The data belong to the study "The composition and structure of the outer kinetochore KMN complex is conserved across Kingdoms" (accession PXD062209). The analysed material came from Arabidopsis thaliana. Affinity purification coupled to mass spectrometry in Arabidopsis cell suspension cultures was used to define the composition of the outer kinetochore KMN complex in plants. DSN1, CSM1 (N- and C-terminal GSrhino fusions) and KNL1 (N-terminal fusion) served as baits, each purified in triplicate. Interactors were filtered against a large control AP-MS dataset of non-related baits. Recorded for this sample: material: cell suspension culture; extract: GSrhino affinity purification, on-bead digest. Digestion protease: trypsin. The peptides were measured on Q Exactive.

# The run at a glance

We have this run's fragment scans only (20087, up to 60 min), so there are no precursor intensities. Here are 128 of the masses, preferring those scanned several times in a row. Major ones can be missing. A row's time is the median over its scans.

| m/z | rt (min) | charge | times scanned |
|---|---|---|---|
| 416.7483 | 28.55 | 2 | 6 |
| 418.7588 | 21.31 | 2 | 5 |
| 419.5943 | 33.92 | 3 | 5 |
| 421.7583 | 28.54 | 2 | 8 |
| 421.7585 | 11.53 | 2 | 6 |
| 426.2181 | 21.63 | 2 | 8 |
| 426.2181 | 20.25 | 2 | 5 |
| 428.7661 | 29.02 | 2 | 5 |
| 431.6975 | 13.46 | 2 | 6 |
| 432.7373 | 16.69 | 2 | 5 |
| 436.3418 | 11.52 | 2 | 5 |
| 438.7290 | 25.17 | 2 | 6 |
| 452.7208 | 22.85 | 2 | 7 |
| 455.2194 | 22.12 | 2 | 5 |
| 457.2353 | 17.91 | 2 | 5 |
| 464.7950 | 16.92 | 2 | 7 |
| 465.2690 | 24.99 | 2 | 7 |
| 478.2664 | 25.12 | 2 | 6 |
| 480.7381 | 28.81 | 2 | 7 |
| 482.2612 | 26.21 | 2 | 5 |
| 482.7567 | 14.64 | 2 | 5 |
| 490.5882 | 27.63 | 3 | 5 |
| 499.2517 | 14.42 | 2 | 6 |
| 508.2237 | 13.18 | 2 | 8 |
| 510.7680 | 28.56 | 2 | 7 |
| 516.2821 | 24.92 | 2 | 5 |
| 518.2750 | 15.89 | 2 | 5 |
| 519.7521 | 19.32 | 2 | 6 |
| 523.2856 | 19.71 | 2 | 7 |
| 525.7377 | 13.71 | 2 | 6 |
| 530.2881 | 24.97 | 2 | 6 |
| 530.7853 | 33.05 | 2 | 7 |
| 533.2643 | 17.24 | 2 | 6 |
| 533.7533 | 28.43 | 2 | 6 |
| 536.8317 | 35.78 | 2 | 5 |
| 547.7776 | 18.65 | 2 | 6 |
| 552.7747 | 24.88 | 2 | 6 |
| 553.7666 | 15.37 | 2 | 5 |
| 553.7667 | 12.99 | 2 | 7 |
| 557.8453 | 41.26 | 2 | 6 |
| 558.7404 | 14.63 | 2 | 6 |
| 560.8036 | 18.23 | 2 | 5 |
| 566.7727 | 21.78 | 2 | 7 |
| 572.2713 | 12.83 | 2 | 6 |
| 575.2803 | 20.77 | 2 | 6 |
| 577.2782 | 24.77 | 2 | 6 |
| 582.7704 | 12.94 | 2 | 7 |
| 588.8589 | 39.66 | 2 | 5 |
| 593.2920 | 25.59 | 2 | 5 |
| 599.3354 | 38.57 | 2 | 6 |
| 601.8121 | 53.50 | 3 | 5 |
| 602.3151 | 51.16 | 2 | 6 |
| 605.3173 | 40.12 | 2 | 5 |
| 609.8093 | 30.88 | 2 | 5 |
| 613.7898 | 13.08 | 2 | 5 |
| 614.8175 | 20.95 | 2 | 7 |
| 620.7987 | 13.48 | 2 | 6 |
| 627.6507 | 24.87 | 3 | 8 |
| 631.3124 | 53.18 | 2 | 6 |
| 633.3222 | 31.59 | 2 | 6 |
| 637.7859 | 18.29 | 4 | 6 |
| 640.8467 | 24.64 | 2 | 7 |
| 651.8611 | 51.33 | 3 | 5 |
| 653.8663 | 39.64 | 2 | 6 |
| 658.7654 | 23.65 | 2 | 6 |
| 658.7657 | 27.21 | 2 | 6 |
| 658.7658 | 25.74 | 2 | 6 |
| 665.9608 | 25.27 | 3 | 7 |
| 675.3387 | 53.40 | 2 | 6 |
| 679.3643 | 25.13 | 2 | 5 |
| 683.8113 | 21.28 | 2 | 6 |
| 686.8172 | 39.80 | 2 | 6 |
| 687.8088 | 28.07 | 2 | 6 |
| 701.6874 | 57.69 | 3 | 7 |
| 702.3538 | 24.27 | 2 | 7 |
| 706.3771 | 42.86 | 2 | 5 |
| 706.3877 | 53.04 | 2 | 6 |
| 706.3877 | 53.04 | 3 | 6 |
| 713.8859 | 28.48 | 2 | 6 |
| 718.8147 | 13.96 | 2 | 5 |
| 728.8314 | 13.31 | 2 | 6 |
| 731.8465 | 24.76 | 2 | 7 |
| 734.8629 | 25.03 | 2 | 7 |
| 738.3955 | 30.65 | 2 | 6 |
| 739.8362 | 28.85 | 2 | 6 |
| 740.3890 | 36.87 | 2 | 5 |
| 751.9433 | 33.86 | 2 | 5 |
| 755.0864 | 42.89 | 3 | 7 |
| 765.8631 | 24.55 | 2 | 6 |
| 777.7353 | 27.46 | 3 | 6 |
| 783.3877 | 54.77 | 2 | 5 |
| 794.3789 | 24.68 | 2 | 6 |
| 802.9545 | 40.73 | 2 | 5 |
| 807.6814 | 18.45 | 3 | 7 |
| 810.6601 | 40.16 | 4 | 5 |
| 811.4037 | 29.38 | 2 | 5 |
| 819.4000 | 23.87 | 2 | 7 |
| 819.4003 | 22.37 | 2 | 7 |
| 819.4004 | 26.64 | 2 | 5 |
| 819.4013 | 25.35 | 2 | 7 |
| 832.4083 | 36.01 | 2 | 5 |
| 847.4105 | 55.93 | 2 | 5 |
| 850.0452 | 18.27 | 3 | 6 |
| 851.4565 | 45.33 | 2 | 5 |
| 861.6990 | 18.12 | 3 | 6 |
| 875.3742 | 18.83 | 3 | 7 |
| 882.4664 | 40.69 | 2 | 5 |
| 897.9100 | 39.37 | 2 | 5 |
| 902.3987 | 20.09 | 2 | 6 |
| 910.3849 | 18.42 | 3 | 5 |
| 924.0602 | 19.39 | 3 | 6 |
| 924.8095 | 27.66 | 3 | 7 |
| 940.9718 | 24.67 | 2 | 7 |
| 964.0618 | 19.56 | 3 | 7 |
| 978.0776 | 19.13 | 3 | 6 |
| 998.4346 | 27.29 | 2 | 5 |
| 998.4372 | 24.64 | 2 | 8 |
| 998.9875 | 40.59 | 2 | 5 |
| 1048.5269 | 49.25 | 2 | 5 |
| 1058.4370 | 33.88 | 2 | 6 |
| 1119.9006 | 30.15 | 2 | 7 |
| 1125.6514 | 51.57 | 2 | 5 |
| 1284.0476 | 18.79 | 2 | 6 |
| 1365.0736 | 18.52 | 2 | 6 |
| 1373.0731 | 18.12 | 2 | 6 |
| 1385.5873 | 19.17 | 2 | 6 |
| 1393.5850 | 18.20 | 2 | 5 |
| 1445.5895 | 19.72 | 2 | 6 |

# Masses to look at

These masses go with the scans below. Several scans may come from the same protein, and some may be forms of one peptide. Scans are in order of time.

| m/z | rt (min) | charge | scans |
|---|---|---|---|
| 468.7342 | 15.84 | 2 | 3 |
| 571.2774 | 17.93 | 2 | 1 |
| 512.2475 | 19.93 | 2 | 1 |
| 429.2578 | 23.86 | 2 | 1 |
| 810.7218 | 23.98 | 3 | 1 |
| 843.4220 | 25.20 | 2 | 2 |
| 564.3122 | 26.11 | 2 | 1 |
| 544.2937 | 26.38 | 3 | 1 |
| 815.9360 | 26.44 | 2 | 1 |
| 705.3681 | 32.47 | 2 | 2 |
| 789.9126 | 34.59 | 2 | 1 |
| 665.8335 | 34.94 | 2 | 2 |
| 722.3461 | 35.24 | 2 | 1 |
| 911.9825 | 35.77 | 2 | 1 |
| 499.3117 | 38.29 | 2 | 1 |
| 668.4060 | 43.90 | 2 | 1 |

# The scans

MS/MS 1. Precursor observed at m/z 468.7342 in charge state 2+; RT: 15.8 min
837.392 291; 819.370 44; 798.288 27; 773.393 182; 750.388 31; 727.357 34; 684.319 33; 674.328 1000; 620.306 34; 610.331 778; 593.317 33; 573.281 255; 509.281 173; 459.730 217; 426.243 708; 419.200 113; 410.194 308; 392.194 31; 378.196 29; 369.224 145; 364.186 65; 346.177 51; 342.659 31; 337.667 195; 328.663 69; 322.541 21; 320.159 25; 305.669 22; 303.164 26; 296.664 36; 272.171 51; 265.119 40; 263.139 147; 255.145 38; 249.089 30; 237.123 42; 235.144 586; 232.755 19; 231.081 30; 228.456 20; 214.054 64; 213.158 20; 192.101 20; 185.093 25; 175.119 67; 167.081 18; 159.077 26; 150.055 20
Labelled peaks: y1 +R 175.119; y2 +P 272.171; y3 +P 369.224; y4 +G 426.243; y5 +M[+15.9949] 573.281; y6 +T 674.328; y6²⁺ 337.667; y7 +Y 837.392; y7²⁺ 419.200; b2 +VY 263.139; b3 +T 364.186; y2-NH3 255.145; y5-CH4SO 509.281; y6-CH4SO 610.331; y6-CH4SO²⁺ 305.669; y6-H2O²⁺ 328.663; y7-CH4SO 773.393; y7-H2O²⁺ 410.194; b3-H2O 346.177; a2 235.144; precursor-H2O²⁺ 459.730; internal TM[+15.9949]-H2O 231.081; internal YT-CO 237.123; internal TM[+15.9949] 249.089; internal YT 265.119
First choice: VYTM[+15.9949]GPPR
Assignment confidence: very high, 99%

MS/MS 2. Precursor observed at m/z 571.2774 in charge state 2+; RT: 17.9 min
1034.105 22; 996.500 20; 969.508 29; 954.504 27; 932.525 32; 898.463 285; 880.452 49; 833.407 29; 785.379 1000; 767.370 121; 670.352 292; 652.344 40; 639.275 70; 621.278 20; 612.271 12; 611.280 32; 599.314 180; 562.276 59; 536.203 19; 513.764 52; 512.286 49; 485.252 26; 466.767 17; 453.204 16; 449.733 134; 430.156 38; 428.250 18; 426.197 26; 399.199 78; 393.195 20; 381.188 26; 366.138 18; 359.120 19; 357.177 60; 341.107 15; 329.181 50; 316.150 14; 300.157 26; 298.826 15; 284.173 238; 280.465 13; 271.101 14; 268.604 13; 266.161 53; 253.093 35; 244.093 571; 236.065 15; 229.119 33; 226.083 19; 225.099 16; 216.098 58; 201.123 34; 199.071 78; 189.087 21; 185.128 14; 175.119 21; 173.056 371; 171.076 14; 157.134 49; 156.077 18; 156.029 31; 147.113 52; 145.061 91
Labelled peaks: y1 +K 147.113; y2 +H 284.173; y3 +D 399.199; y4 +I 512.286; y5 +S 599.314; y6 +A 670.352; y7 +D 785.379; y7²⁺ 393.195; y8 +I 898.463; y8²⁺ 449.733; y9 +A 969.508; y9²⁺ 485.252; y10²⁺ +G 513.764; b2 +DG 173.056; b3 +A 244.093; b4 +I 357.177; y2-H2O 266.161; y3-H2O 381.188; y6-H2O 652.344; y7-H2O 767.370; y8-H2O 880.452; b3-H2O 226.083; a2 145.061; a3 216.098; a4 329.181; precursor-H2O²⁺ 562.276; internal AI-CO 157.134; internal AI 185.128; internal SI 201.123; internal DH-CO 225.099; internal ID 229.119; internal DH 253.093; internal AID 300.157; internal SID 316.150
First choice: DGAIDASIDHK
Assignment confidence: very high, 99%

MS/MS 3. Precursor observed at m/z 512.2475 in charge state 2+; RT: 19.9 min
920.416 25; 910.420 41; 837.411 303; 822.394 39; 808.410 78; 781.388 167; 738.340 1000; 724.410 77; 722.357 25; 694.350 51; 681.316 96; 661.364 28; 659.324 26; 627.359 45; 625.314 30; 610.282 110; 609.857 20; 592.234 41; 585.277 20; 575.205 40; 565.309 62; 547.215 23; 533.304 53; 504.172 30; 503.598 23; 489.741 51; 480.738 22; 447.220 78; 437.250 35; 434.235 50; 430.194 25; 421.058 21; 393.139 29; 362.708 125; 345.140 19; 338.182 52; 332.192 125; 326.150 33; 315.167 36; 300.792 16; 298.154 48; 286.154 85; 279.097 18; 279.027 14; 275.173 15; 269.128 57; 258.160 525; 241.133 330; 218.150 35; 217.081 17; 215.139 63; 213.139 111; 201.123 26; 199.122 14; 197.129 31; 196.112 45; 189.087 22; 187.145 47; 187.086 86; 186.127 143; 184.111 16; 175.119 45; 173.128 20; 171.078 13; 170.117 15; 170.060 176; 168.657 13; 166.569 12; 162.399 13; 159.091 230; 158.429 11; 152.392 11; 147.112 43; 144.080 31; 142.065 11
Labelled peaks: y1 +K 147.112; y2 +A 218.150; y3 +N 332.192; y4 +D 447.220; y5 +Y 610.282; y6 +A 681.316; y7 +G 738.340; y8 +V 837.411; b2 +WV 286.154; y2-NH3 201.123; y3-NH3 315.167; y4-NH3 430.194; a2 258.160; internal YD 279.097; internal YDN 393.139; imm. W 159.091
First choice: WVGAYDNAK
Assignment confidence: very high, 99%

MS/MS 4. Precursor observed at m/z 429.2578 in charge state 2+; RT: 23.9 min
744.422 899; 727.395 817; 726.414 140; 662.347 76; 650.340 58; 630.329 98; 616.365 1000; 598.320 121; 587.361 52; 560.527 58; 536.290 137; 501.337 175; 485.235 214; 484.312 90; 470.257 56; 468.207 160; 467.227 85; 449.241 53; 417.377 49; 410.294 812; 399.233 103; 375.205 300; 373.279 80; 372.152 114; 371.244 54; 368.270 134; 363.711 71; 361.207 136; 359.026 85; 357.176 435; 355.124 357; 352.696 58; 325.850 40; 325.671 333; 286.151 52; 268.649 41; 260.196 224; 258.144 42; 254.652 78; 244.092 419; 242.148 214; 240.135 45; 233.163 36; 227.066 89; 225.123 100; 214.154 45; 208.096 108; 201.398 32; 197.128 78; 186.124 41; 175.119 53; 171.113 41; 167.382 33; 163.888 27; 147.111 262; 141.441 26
Labelled peaks: y1 +K 147.111; y2 +I 260.196; y3 +L 373.279; y4 +Q 501.337; y5 +D 616.365; y6 +Q 744.422; b2 +LQ 242.148; b3 +D 357.176; b4 +Q 485.235; b5 +L 598.320; y4-NH3 484.312; y6-H2O 726.414; y6-NH3 727.395; y6-H2O²⁺ 363.711; b2-NH3 225.123; b4-H2O 467.227; b4-NH3 468.207; a2 214.154; internal QD 244.092; internal QDQ 372.152; internal DQLI 470.257
First choice: LQDQLIK
Assignment confidence: very high, 99%

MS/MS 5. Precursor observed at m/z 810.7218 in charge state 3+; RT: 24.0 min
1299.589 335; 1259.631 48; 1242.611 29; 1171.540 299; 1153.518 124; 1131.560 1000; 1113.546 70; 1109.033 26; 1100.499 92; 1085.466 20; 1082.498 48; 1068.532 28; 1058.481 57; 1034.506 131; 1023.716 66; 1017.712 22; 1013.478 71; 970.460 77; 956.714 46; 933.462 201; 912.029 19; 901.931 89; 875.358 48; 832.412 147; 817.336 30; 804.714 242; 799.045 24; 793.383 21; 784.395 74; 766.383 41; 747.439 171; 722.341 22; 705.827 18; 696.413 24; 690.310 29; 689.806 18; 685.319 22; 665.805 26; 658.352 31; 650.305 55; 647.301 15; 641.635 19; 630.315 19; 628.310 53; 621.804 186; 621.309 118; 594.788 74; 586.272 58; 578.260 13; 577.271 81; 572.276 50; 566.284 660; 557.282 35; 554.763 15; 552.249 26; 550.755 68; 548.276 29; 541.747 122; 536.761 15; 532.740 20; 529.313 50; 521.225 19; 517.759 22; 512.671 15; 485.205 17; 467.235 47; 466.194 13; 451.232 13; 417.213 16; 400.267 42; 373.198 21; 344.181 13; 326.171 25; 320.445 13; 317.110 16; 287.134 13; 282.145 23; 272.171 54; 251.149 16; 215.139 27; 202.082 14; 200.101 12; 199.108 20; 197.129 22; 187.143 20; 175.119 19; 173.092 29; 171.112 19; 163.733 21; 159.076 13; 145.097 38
Labelled peaks: y1 +R 175.119; y2 +P 272.171; y3 +K 400.267; y4 +E 529.313; y5 +E 658.352; y6²⁺ +S 373.198; y7 +S 832.412; y8 +T 933.462; y8²⁺ 467.235; y9 +T 1034.506; y9²⁺ 517.759; y10 +P 1131.560; y10²⁺ 566.284; y11 +Q 1259.631; y11²⁺ 630.315; y14²⁺ +NSA 766.383; y17²⁺ +GVD 901.931; y18²⁺ +H 970.460; b2 +LT 215.139; b3 +E 344.181; b5 +FH 628.310; b7 +GV 784.395; b9 +DN 1013.478; b10 +S 1100.499; b10²⁺ 550.755; b11 +A 1171.540; b11²⁺ 586.272; b12 +Q 1299.589; b12²⁺ 650.305; y10-H2O 1113.546; y10-H2O²⁺ 557.282; y11-NH3 1242.611; y11-H2O²⁺ 621.309; y11-NH3²⁺ 621.804; b2-H2O 197.129; b3-H2O 326.171; b10-H2O 1082.498; b10-H2O²⁺ 541.747; b11-H2O 1153.518; b11-H2O²⁺ 577.271; b13-NH3²⁺ 690.310; a2 187.143; precursor-H2O³⁺ 804.714; internal SA 159.076; internal PT-CO 171.112; internal PT 199.108; internal AQ 200.101; internal NS 202.082; internal SAQ 287.134; internal DNS 317.110
First choice: LTEFHGVDNSAQPTTSSEEKPR
Assignment confidence: very high, 99%

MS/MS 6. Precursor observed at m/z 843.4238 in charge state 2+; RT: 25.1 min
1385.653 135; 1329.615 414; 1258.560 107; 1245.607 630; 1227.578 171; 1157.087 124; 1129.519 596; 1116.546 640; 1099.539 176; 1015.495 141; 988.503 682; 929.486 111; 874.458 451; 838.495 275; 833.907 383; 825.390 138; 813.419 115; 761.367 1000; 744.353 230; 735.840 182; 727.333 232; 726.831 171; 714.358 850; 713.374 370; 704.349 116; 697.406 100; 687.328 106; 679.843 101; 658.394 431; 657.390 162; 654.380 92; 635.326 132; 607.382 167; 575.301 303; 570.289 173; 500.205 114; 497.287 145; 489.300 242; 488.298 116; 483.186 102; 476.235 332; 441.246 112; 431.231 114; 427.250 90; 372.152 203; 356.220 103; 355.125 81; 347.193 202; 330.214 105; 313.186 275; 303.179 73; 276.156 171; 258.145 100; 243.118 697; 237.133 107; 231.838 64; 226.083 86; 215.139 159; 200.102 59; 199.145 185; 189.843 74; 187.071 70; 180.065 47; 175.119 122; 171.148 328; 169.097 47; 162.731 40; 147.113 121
Labelled peaks: y1 +K 147.113; y2 +E 276.156; y3 +A 347.193; y4 +E 476.235; y5 +V 575.301; y6 +E 704.349; y7 +G 761.367; y8 +L 874.458; y9 +N 988.503; y10 +Q 1116.546; y11 +E 1245.607; y12²⁺ +Q 687.328; y13²⁺ +N 744.353; b2 +VV 199.145; b3 +N 313.186; b4 +Q 441.246; b5 +E 570.289; y2-H2O 258.145; y10-NH3 1099.539; y11-H2O 1227.578; y13-NH3²⁺ 735.840; a2 171.148; internal GE 187.071; internal NQE 372.152
First choice: VVNQEQNLGEVEAEK
Assignment confidence: very high, 99%

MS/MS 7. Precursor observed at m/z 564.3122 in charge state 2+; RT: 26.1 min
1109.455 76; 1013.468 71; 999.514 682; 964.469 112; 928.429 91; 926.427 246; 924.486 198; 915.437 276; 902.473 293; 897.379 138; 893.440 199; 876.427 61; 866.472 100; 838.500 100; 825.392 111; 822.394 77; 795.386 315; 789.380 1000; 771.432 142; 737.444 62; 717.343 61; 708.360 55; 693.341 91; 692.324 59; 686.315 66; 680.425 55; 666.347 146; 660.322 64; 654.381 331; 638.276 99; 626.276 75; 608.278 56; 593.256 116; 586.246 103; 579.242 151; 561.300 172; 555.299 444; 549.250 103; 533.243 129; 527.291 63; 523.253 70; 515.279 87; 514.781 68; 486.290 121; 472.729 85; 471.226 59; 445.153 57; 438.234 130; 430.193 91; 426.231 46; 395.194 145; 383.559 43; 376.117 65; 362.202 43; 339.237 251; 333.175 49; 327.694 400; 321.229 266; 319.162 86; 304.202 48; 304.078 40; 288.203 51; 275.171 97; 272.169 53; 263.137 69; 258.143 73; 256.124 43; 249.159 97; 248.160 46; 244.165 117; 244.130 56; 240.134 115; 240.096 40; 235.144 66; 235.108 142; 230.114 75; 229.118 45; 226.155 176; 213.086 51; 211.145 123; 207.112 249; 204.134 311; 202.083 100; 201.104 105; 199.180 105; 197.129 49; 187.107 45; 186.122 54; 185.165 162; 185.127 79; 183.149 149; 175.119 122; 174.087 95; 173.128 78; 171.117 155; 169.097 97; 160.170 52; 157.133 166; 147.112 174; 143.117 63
Labelled peaks: y1 +K 147.112; y2 +G 204.134; y3 +D 319.162; y5 +ME 579.242; y6 +L 692.324; y7 +P 789.380; y7²⁺ 395.194; y8 +L 902.473; y9 +P 999.514; b2 +KP 226.155; b3 +L 339.237; b6 +PLM 680.425; b8 +ED 924.486; y2-H2O 186.122; y2-NH3 187.107; y4-H2O 430.193; b3-H2O 321.229; b9-NH3 964.469; precursor-H2O²⁺ 555.299; internal MED 376.117; internal PLME 471.226
First choice: KPLPLMEDGK
Assignment confidence: very high, 99%
Probably mixed in: NSMEDLYAGK/2 at m/z 564.26, with b2 202.083; y3 275.171; y4 438.234; y6 666.347; y7 795.386; y8 926.427

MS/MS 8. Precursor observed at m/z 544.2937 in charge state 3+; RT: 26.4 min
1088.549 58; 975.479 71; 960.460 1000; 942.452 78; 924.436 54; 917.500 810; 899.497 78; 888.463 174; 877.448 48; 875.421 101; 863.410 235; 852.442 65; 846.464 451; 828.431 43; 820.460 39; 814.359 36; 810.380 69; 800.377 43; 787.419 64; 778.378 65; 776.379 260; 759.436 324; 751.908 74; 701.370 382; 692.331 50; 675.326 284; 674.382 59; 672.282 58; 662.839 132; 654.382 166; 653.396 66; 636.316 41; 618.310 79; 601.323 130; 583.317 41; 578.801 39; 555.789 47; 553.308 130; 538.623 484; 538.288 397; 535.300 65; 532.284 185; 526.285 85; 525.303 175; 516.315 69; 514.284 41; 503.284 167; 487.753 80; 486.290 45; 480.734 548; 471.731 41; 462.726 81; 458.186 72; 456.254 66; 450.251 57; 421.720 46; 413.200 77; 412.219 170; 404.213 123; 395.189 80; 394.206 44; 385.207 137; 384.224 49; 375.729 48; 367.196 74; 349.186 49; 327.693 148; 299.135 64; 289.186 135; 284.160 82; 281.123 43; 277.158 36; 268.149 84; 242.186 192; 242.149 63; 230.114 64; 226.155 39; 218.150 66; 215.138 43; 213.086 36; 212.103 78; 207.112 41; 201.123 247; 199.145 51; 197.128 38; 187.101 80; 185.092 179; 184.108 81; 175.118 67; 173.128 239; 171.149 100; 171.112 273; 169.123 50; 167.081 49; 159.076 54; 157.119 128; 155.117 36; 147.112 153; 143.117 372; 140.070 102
Labelled peaks: y1 +K 147.112; y2 +A 218.150; y3 +A 289.186; y4 +D 404.213; y5 +V 503.284; y6 +D 618.310; y7 +G 675.326; y8 +T 776.379; y9 +S 863.410; y10 +P 960.460; y10²⁺ 480.734; y11 +K 1088.549; y12²⁺ +L 601.323; y15²⁺ +TSI 751.908; b2 +QT 230.114; y2-NH3 201.123; y10-H2O 942.452; y10-H2O²⁺ 471.731; b2-H2O 212.103; b2-NH3 213.086; b3-H2O 299.135; b4-H2O 412.219; b4-NH3 413.200; b5-H2O 525.303; b5-NH3 526.285; b6-H2O 653.396; b6-NH3 654.382; b6-NH3²⁺ 327.693; b7-H2O²⁺ 375.729; b11-H2O²⁺ 555.789; b13-H2O²⁺ 662.839; precursor-H2O³⁺ 538.288; precursor-NH3³⁺ 538.623; internal TG 159.076; internal PS-H2O 167.081; internal PS 185.092; internal KP 226.155; internal LK 242.186; internal PSTGD 458.186
First choice: QTSILKPSTGDVDAAK
Assignment confidence: very high, 99%

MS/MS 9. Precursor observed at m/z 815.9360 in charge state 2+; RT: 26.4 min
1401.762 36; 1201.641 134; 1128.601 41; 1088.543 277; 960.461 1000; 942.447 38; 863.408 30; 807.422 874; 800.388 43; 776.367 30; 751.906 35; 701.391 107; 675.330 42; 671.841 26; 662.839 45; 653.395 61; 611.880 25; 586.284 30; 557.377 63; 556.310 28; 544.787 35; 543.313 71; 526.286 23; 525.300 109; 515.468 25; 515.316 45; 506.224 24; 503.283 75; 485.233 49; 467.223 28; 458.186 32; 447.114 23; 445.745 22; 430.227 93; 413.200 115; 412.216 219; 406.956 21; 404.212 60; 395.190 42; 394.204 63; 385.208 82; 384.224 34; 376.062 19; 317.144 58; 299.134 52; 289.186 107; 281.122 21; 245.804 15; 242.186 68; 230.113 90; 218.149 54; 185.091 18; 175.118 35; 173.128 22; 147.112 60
The same neutral mass as scan 8, in a different charge state and at about the same time. Recurring here: that scan's y4, y5, y7, y8, y9, y10, y11 and y15²⁺.
Labelled peaks: y1 +K 147.112; y2 +A 218.149; y3 +A 289.186; y4 +D 404.212; y5 +V 503.283; y7 +GD 675.330; y8 +T 776.367; y9 +S 863.408; y10 +P 960.461; y11 +K 1088.543; y11²⁺ 544.787; y12 +L 1201.641; y14 +SI 1401.762; y14²⁺ 701.391; y15²⁺ +T 751.906; b2 +QT 230.113; b3 +S 317.144; b4 +I 430.227; b5 +L 543.313; b11 1128.601; b13²⁺ +VD 671.841; y10-H2O 942.447; b3-H2O 299.134; b4-H2O 412.216; b4-NH3 413.200; b5-H2O 525.300; b5-NH3 526.286; b6-H2O 653.395; b13-H2O²⁺ 662.839; a5 515.316; precursor-NH3²⁺ 807.422; internal PS 185.091; internal LK 242.186; internal PSTGD 458.186
First choice: QTSILKPSTGDVDAAK
Assignment confidence: very high, 99%

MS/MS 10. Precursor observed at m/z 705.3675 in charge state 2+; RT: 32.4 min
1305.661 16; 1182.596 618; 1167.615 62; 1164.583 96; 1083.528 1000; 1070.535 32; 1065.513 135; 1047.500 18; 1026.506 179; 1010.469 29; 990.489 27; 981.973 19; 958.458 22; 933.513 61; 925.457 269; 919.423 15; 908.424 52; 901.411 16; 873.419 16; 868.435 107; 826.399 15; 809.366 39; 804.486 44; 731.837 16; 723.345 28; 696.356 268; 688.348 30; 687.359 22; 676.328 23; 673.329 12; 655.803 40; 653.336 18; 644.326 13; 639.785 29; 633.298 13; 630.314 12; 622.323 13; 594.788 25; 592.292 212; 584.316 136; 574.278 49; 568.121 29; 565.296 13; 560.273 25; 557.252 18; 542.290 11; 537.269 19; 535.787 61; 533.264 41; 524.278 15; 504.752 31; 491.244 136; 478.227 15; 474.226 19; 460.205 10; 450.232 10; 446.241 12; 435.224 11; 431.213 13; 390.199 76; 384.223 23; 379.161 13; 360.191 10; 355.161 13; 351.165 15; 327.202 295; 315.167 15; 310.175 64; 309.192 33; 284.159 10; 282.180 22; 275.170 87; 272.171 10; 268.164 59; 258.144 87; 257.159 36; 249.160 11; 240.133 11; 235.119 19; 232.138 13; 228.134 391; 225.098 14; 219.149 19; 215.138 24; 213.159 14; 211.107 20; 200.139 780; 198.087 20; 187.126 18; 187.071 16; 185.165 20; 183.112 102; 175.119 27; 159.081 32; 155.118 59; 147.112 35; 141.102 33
Labelled peaks: y1 +K 147.112; y2 +Q 275.170; y3 +D 390.199; y4 +T 491.244; y5 +T 592.292; y7 +YL 868.435; y8 +G 925.457; y9 +T 1026.506; y10 +G 1083.528; y11 +V 1182.596; b2 +NL 228.134; b3 +V 327.202; b4 +G 384.223; b6 +TG 542.290; y2-H2O 257.159; y2-NH3 258.144; y5-H2O 574.278; y6-NH3 688.348; y8-NH3 908.424; y9-H2O²⁺ 504.752; y10-H2O 1065.513; y10-H2O²⁺ 533.264; y11-H2O 1164.583; b2-NH3 211.107; b3-H2O 309.192; b3-NH3 310.175; b6-H2O 524.278; a2 200.139; precursor-H2O²⁺ 696.356; internal LV-CO 185.165; internal LV 213.159; internal LT 215.138; internal VGTG 315.167; internal GTGY 379.161; internal LTTD 431.213; internal TGYL 435.224
First choice: NLVGTGYLTTDQK
Assignment confidence: very high, 99%

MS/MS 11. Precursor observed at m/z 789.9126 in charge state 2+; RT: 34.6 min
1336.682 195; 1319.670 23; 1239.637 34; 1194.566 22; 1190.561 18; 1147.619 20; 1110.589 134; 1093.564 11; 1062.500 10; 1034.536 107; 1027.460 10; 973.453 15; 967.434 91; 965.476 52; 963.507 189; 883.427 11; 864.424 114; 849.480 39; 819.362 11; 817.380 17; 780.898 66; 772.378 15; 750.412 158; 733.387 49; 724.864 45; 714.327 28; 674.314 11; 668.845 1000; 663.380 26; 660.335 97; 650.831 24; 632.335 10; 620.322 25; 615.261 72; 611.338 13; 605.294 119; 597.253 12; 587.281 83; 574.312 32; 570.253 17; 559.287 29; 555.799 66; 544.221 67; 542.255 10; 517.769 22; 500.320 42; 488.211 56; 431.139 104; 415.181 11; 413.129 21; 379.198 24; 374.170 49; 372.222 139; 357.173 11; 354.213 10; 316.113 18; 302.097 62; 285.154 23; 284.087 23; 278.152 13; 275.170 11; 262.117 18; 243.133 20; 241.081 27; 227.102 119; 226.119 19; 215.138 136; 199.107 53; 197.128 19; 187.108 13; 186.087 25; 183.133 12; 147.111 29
Labelled peaks: y1 +K 147.111; y2 +Q 275.170; y3 +P 372.222; y4 +K 500.320; y5 +Y 663.380; y6 +S 750.412; y7 +V 849.480; y9 +FN 1110.589; y9²⁺ 555.799; y10 +E 1239.637; y10²⁺ 620.322; y11 +P 1336.682; y11²⁺ 668.845; b2 +EI 243.133; y3-H2O 354.213; y6-NH3 733.387; y9-NH3 1093.564; y11-NH3 1319.670; y11-NH3²⁺ 660.335; b10-NH3 1190.561; a2 215.138; precursor-H2O²⁺ 780.898; internal VS 187.108; internal PE-CO 199.107; internal PQ 226.119; internal PE 227.102; internal FN 262.117; internal PEF 374.170; internal SYK 379.198; internal PEFN 488.211; internal PEFNV 587.281; internal PEFNVS 674.314
First choice: EIPEFNVSYKPQK
Assignment confidence: very high, 99%

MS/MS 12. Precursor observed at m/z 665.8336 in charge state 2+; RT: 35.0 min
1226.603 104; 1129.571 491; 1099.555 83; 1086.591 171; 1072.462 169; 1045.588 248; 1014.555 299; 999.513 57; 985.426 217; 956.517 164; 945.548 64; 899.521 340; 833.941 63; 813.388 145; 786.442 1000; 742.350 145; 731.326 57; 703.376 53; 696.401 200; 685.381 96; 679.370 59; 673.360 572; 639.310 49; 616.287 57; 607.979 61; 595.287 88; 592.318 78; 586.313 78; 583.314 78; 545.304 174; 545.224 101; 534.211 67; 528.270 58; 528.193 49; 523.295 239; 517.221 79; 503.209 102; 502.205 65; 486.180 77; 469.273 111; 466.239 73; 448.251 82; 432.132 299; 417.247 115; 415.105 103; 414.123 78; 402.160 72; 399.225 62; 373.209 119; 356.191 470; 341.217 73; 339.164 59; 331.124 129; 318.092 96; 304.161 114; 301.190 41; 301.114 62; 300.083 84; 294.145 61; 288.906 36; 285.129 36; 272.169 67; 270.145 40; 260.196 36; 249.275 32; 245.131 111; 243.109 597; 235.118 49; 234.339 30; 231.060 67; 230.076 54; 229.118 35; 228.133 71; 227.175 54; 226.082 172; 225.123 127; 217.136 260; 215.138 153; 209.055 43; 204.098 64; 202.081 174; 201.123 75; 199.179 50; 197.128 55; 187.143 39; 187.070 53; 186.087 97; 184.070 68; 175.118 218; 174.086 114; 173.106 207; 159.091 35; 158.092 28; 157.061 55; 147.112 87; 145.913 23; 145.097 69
Labelled peaks: y1 +R 175.118; y2 +E 304.161; y3 +I 417.247; y4 +Q 545.304; y5 +Q 673.360; y6 +I 786.442; y7 +I 899.521; y8 +D 1014.555; y9 +D 1129.571; b2 +NS 202.081; b4 +DD 432.132; b5 +I 545.224; y1-NH3 158.092; y4-NH3 528.270; b2-H2O 184.070; b3-NH3 300.083; b4-H2O 414.123; b4-NH3 415.105; b5-NH3 528.193; a2 174.086; a5 517.221; internal SDD 318.092
First choice: NSDDIIQQIER
Assignment confidence: very high, 99%

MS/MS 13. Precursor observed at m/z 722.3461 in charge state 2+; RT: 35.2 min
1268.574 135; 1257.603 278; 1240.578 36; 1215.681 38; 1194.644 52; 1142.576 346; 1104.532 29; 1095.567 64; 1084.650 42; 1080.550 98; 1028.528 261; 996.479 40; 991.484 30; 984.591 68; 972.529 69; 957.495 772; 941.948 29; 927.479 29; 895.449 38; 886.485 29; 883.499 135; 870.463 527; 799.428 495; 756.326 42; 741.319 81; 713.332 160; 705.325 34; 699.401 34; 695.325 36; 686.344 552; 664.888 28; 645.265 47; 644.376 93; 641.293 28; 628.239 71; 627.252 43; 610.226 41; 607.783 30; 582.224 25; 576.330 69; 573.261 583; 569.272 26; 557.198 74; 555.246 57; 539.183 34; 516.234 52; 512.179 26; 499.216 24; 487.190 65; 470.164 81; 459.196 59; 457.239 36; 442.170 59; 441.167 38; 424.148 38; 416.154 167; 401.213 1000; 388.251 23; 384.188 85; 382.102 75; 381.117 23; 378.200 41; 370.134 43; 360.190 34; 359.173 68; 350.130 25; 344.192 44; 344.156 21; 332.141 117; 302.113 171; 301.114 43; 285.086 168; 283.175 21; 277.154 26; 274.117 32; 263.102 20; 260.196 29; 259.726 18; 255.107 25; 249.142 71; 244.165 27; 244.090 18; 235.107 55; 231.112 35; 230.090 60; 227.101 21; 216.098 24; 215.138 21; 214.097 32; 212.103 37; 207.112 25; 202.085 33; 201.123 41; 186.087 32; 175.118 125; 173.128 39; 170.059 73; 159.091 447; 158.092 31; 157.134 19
Labelled peaks: y1 +R 175.118; y3 +PE 401.213; y4 +D 516.234; y5 +G 573.261; y6 +I 686.344; y7 +L 799.428; y8 +A 870.463; y9 +S 957.495; y10 +A 1028.528; y11 +N 1142.576; y12 +D 1257.603; b2 +WD 302.113; b3 +N 416.154; b4 +A 487.190; b6 +SA 645.265; y1-NH3 158.092; y3-NH3 384.188; y4-NH3 499.216; y5-H2O 555.246; y12-NH3 1240.578; b4-NH3 470.164; b5-NH3 557.198; b6-H2O 627.252; b6-NH3 628.239; b7-NH3 741.319; a2 274.117; a4 459.196; precursor-H2O²⁺ 713.332; internal NA 186.087; internal PE 227.101; internal DNA 301.114; internal NASA 344.156; imm. W 159.091
First choice: WDNASALIGDPER
Assignment confidence: very high, 99%

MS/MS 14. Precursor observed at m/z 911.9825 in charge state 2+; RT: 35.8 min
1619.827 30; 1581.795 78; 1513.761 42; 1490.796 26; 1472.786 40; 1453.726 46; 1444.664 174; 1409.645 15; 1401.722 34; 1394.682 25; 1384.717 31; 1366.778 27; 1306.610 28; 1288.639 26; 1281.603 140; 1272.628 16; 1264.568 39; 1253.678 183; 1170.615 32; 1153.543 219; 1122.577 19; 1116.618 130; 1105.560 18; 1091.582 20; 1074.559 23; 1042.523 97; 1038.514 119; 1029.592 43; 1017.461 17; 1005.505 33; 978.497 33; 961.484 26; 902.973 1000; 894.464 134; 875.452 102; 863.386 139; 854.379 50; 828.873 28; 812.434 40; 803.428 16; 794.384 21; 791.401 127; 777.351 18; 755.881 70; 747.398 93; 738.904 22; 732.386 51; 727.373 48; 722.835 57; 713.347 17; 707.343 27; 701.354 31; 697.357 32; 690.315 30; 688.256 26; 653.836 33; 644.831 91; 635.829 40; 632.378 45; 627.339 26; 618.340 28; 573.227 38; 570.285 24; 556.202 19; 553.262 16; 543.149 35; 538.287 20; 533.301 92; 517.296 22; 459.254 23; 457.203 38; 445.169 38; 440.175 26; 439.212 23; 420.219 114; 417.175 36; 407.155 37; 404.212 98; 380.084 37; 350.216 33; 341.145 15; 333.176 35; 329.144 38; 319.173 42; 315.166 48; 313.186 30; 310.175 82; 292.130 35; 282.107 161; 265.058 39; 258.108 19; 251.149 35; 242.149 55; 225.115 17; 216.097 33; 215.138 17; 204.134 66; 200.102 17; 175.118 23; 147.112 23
Labelled peaks: y1 +K 147.112; y2 +G 204.134; y3 +E 333.176; y4 +A 404.212; y5 +I 517.296; y6 +T 618.340; y7 +N 732.386; y10 +AII 1029.592; y11 +S 1116.618; y12 +H 1253.678; y12²⁺ 627.339; y15²⁺ +EQI 812.434; b2 +QA 200.102; b3 +E 329.144; b4 +Q 457.203; b5 +I 570.285; b6 +H 707.343; b9 +SAI 978.497; b10 +I 1091.582; b12²⁺ +NT 653.836; b14 +IA 1490.796; b15 +E 1619.827; y3-H2O 315.166; y14-H2O²⁺ 738.904; y15-H2O²⁺ 803.428; b4-NH3 440.175; b5-NH3 553.262; b6-NH3 690.315; b7-NH3 777.351; b10-NH3 1074.559; b12-H2O²⁺ 644.831; b14-H2O 1472.786; precursor-H2O²⁺ 902.973; internal TI 215.138; internal NT 216.097; internal IH 251.149; internal EQ 258.108
First choice: QAEQIHSAIINTIAEGK
Assignment confidence: very high, 99%
Probably mixed in: IQAGPADKPMIYVEYK/2 at m/z 911.97, with b2 242.149; y2 310.175; b3 313.186; y4 538.287; y8 1042.523; y9 1170.615; b13 1384.717; y12 1453.726; b14 1513.761; y14 1581.795

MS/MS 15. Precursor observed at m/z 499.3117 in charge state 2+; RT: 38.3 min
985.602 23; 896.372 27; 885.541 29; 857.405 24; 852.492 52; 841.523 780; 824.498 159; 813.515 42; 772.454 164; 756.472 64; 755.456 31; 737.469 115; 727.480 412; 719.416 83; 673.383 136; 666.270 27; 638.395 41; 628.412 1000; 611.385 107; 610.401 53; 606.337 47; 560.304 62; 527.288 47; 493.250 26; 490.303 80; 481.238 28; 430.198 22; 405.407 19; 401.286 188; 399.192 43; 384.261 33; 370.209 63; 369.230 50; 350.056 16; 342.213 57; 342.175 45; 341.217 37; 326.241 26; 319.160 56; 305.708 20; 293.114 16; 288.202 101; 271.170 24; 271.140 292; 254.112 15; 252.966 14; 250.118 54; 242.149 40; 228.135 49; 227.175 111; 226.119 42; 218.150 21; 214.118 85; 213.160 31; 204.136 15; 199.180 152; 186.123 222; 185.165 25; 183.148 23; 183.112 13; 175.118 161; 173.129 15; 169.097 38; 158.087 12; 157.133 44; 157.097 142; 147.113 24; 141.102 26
Labelled peaks: y1 +R 175.118; y2 +L 288.202; y3 +L 401.286; y5 +QV 628.412; y6 +V 727.480; y7 +N 841.523; b2 +GV 157.097; b3 +N 271.140; b4 +V 370.209; y3-NH3 384.261; y5-NH3 611.385; y7-NH3 824.498; b3-NH3 254.112; b5-NH3 481.238; a4 342.213; precursor-H2O²⁺ 490.303; internal VL-CO 185.165; internal VN-CO 186.123; internal LL-CO 199.180; internal VL 213.160; internal VN 214.118; internal LL 227.175; internal VQ 228.135; internal VLL 326.241; internal QVL 341.217; internal NVQ 342.175
First choice: GVNVQVLLR
Assignment confidence: high, 90%
Not ruled out: GVNVQVILR (very low, 10%)
Leucine and isoleucine cannot be told apart here.

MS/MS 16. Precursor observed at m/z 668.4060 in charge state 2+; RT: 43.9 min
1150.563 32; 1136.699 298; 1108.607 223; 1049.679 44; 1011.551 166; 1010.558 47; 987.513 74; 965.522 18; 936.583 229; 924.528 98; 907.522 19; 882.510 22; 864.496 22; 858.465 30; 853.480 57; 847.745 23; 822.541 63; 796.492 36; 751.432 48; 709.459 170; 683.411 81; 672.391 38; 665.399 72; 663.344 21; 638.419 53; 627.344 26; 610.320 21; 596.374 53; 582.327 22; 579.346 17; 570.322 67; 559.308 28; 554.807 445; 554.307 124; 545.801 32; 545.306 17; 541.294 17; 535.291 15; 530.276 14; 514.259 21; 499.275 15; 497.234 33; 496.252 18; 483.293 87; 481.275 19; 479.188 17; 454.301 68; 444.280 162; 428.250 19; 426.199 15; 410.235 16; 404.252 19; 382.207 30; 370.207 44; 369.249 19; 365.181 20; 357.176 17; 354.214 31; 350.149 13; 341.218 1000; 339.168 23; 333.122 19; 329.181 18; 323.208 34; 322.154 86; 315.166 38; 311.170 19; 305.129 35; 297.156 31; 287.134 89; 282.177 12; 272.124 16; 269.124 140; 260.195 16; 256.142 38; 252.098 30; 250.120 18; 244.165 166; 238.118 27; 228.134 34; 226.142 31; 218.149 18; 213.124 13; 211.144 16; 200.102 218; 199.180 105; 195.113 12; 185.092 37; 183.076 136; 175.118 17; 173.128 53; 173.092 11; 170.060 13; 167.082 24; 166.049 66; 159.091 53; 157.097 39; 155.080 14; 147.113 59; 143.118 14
Labelled peaks: y1 +K 147.113; y2 +P 244.165; y3 +P 341.218; y4 +I 454.301; y6 +AL 638.419; y7 +A 709.459; y8 +I 822.541; y9 +N 936.583; y11 +SI 1136.699; b2 +AQ 200.102; b3 +S 287.134; b5 +IN 514.259; b6 +I 627.344; b9 +AAL 882.510; y3-H2O 323.208; b2-NH3 183.076; b3-H2O 269.124; b4-H2O 382.207; b5-H2O 496.252; b5-NH3 497.234; b6-NH3 610.320; b9-H2O 864.496; internal PP 195.113; internal IP 211.144; internal IN 228.134; internal SIN-H2O 297.156; internal QSI-H2O 311.170; internal SIN 315.166; internal QSI 329.181; internal IAAL 369.249; internal NIAA 370.207; internal SINI 428.250
First choice: AQSINIAALIPPK
Assignment confidence: very high, 99%

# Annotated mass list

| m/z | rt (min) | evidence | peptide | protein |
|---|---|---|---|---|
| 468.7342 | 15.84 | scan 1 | VYTM[+15.9949]GPPR | - |
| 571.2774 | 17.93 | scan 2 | DGAIDASIDHK | a variant or close relative of RPN3A |
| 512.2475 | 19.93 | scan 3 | WVGAYDNAK | hypothetical protein (A0A7G2EVC9) |
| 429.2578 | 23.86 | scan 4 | LQDQLIK | EMB1796 |
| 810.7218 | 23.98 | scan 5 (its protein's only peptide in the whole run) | LTEFHGVDNSAQPTTSSEEKPR | WRKY45 (rests on one peptide) |
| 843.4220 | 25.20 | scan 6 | VVNQEQNLGEVEAEK | Small acidic protein-like domain-containing protein (A0A5S9XLF1) |
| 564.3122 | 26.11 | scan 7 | KPLPLMEDGK | KIN5C |
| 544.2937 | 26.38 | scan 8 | QTSILKPSTGDVDAAK | Small acidic protein-like domain-containing protein (A0A5S9XLF1) |
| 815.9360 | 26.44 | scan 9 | QTSILKPSTGDVDAAK | Small acidic protein-like domain-containing protein (A0A5S9XLF1) |
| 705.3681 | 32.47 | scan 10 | NLVGTGYLTTDQK | Small acidic protein-like domain-containing protein (A0A5S9XLF1) |
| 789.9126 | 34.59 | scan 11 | EIPEFNVSYKPQK | ABCE2 |
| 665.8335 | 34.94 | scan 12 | NSDDIIQQIER | KIN5C |
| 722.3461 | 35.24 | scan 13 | WDNASALIGDPER | Small acidic protein-like domain-containing protein (A0A5S9XLF1) |
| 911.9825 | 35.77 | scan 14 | QAEQIHSAIINTIAEGK | IDH5 (or a close relative) |
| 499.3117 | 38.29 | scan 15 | GVNVQVLLR | KIN5C (or a close relative) |
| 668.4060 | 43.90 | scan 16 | AQSINIAALIPPK | EMB1796 |

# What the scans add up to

- Scans 4 and 16: 2 peptides of Pentatricopeptide repeat-containing protein At3g49240, mitochondrial (EMB1796, Q9M3A8). These scans cover residues 461-467 and 572-584 of its 629 residues.
- Scans 6, 8, 9, 10 and 13: 4 peptides of Small acidic protein-like domain-containing protein (C24_LOCUS15931, A0A5S9XLF1). These scans cover residues 308-323, 336-348, 368-380 and 394-408 of its 436 residues.
- Scans 7, 12 and 15: 3 peptides of Kinesin-like protein KIN-5C (KIN5C, P82266). These scans cover residues 10-18, 182-191 and 884-894 of its 1009 residues. 1 of the peptides could also come from a close relative.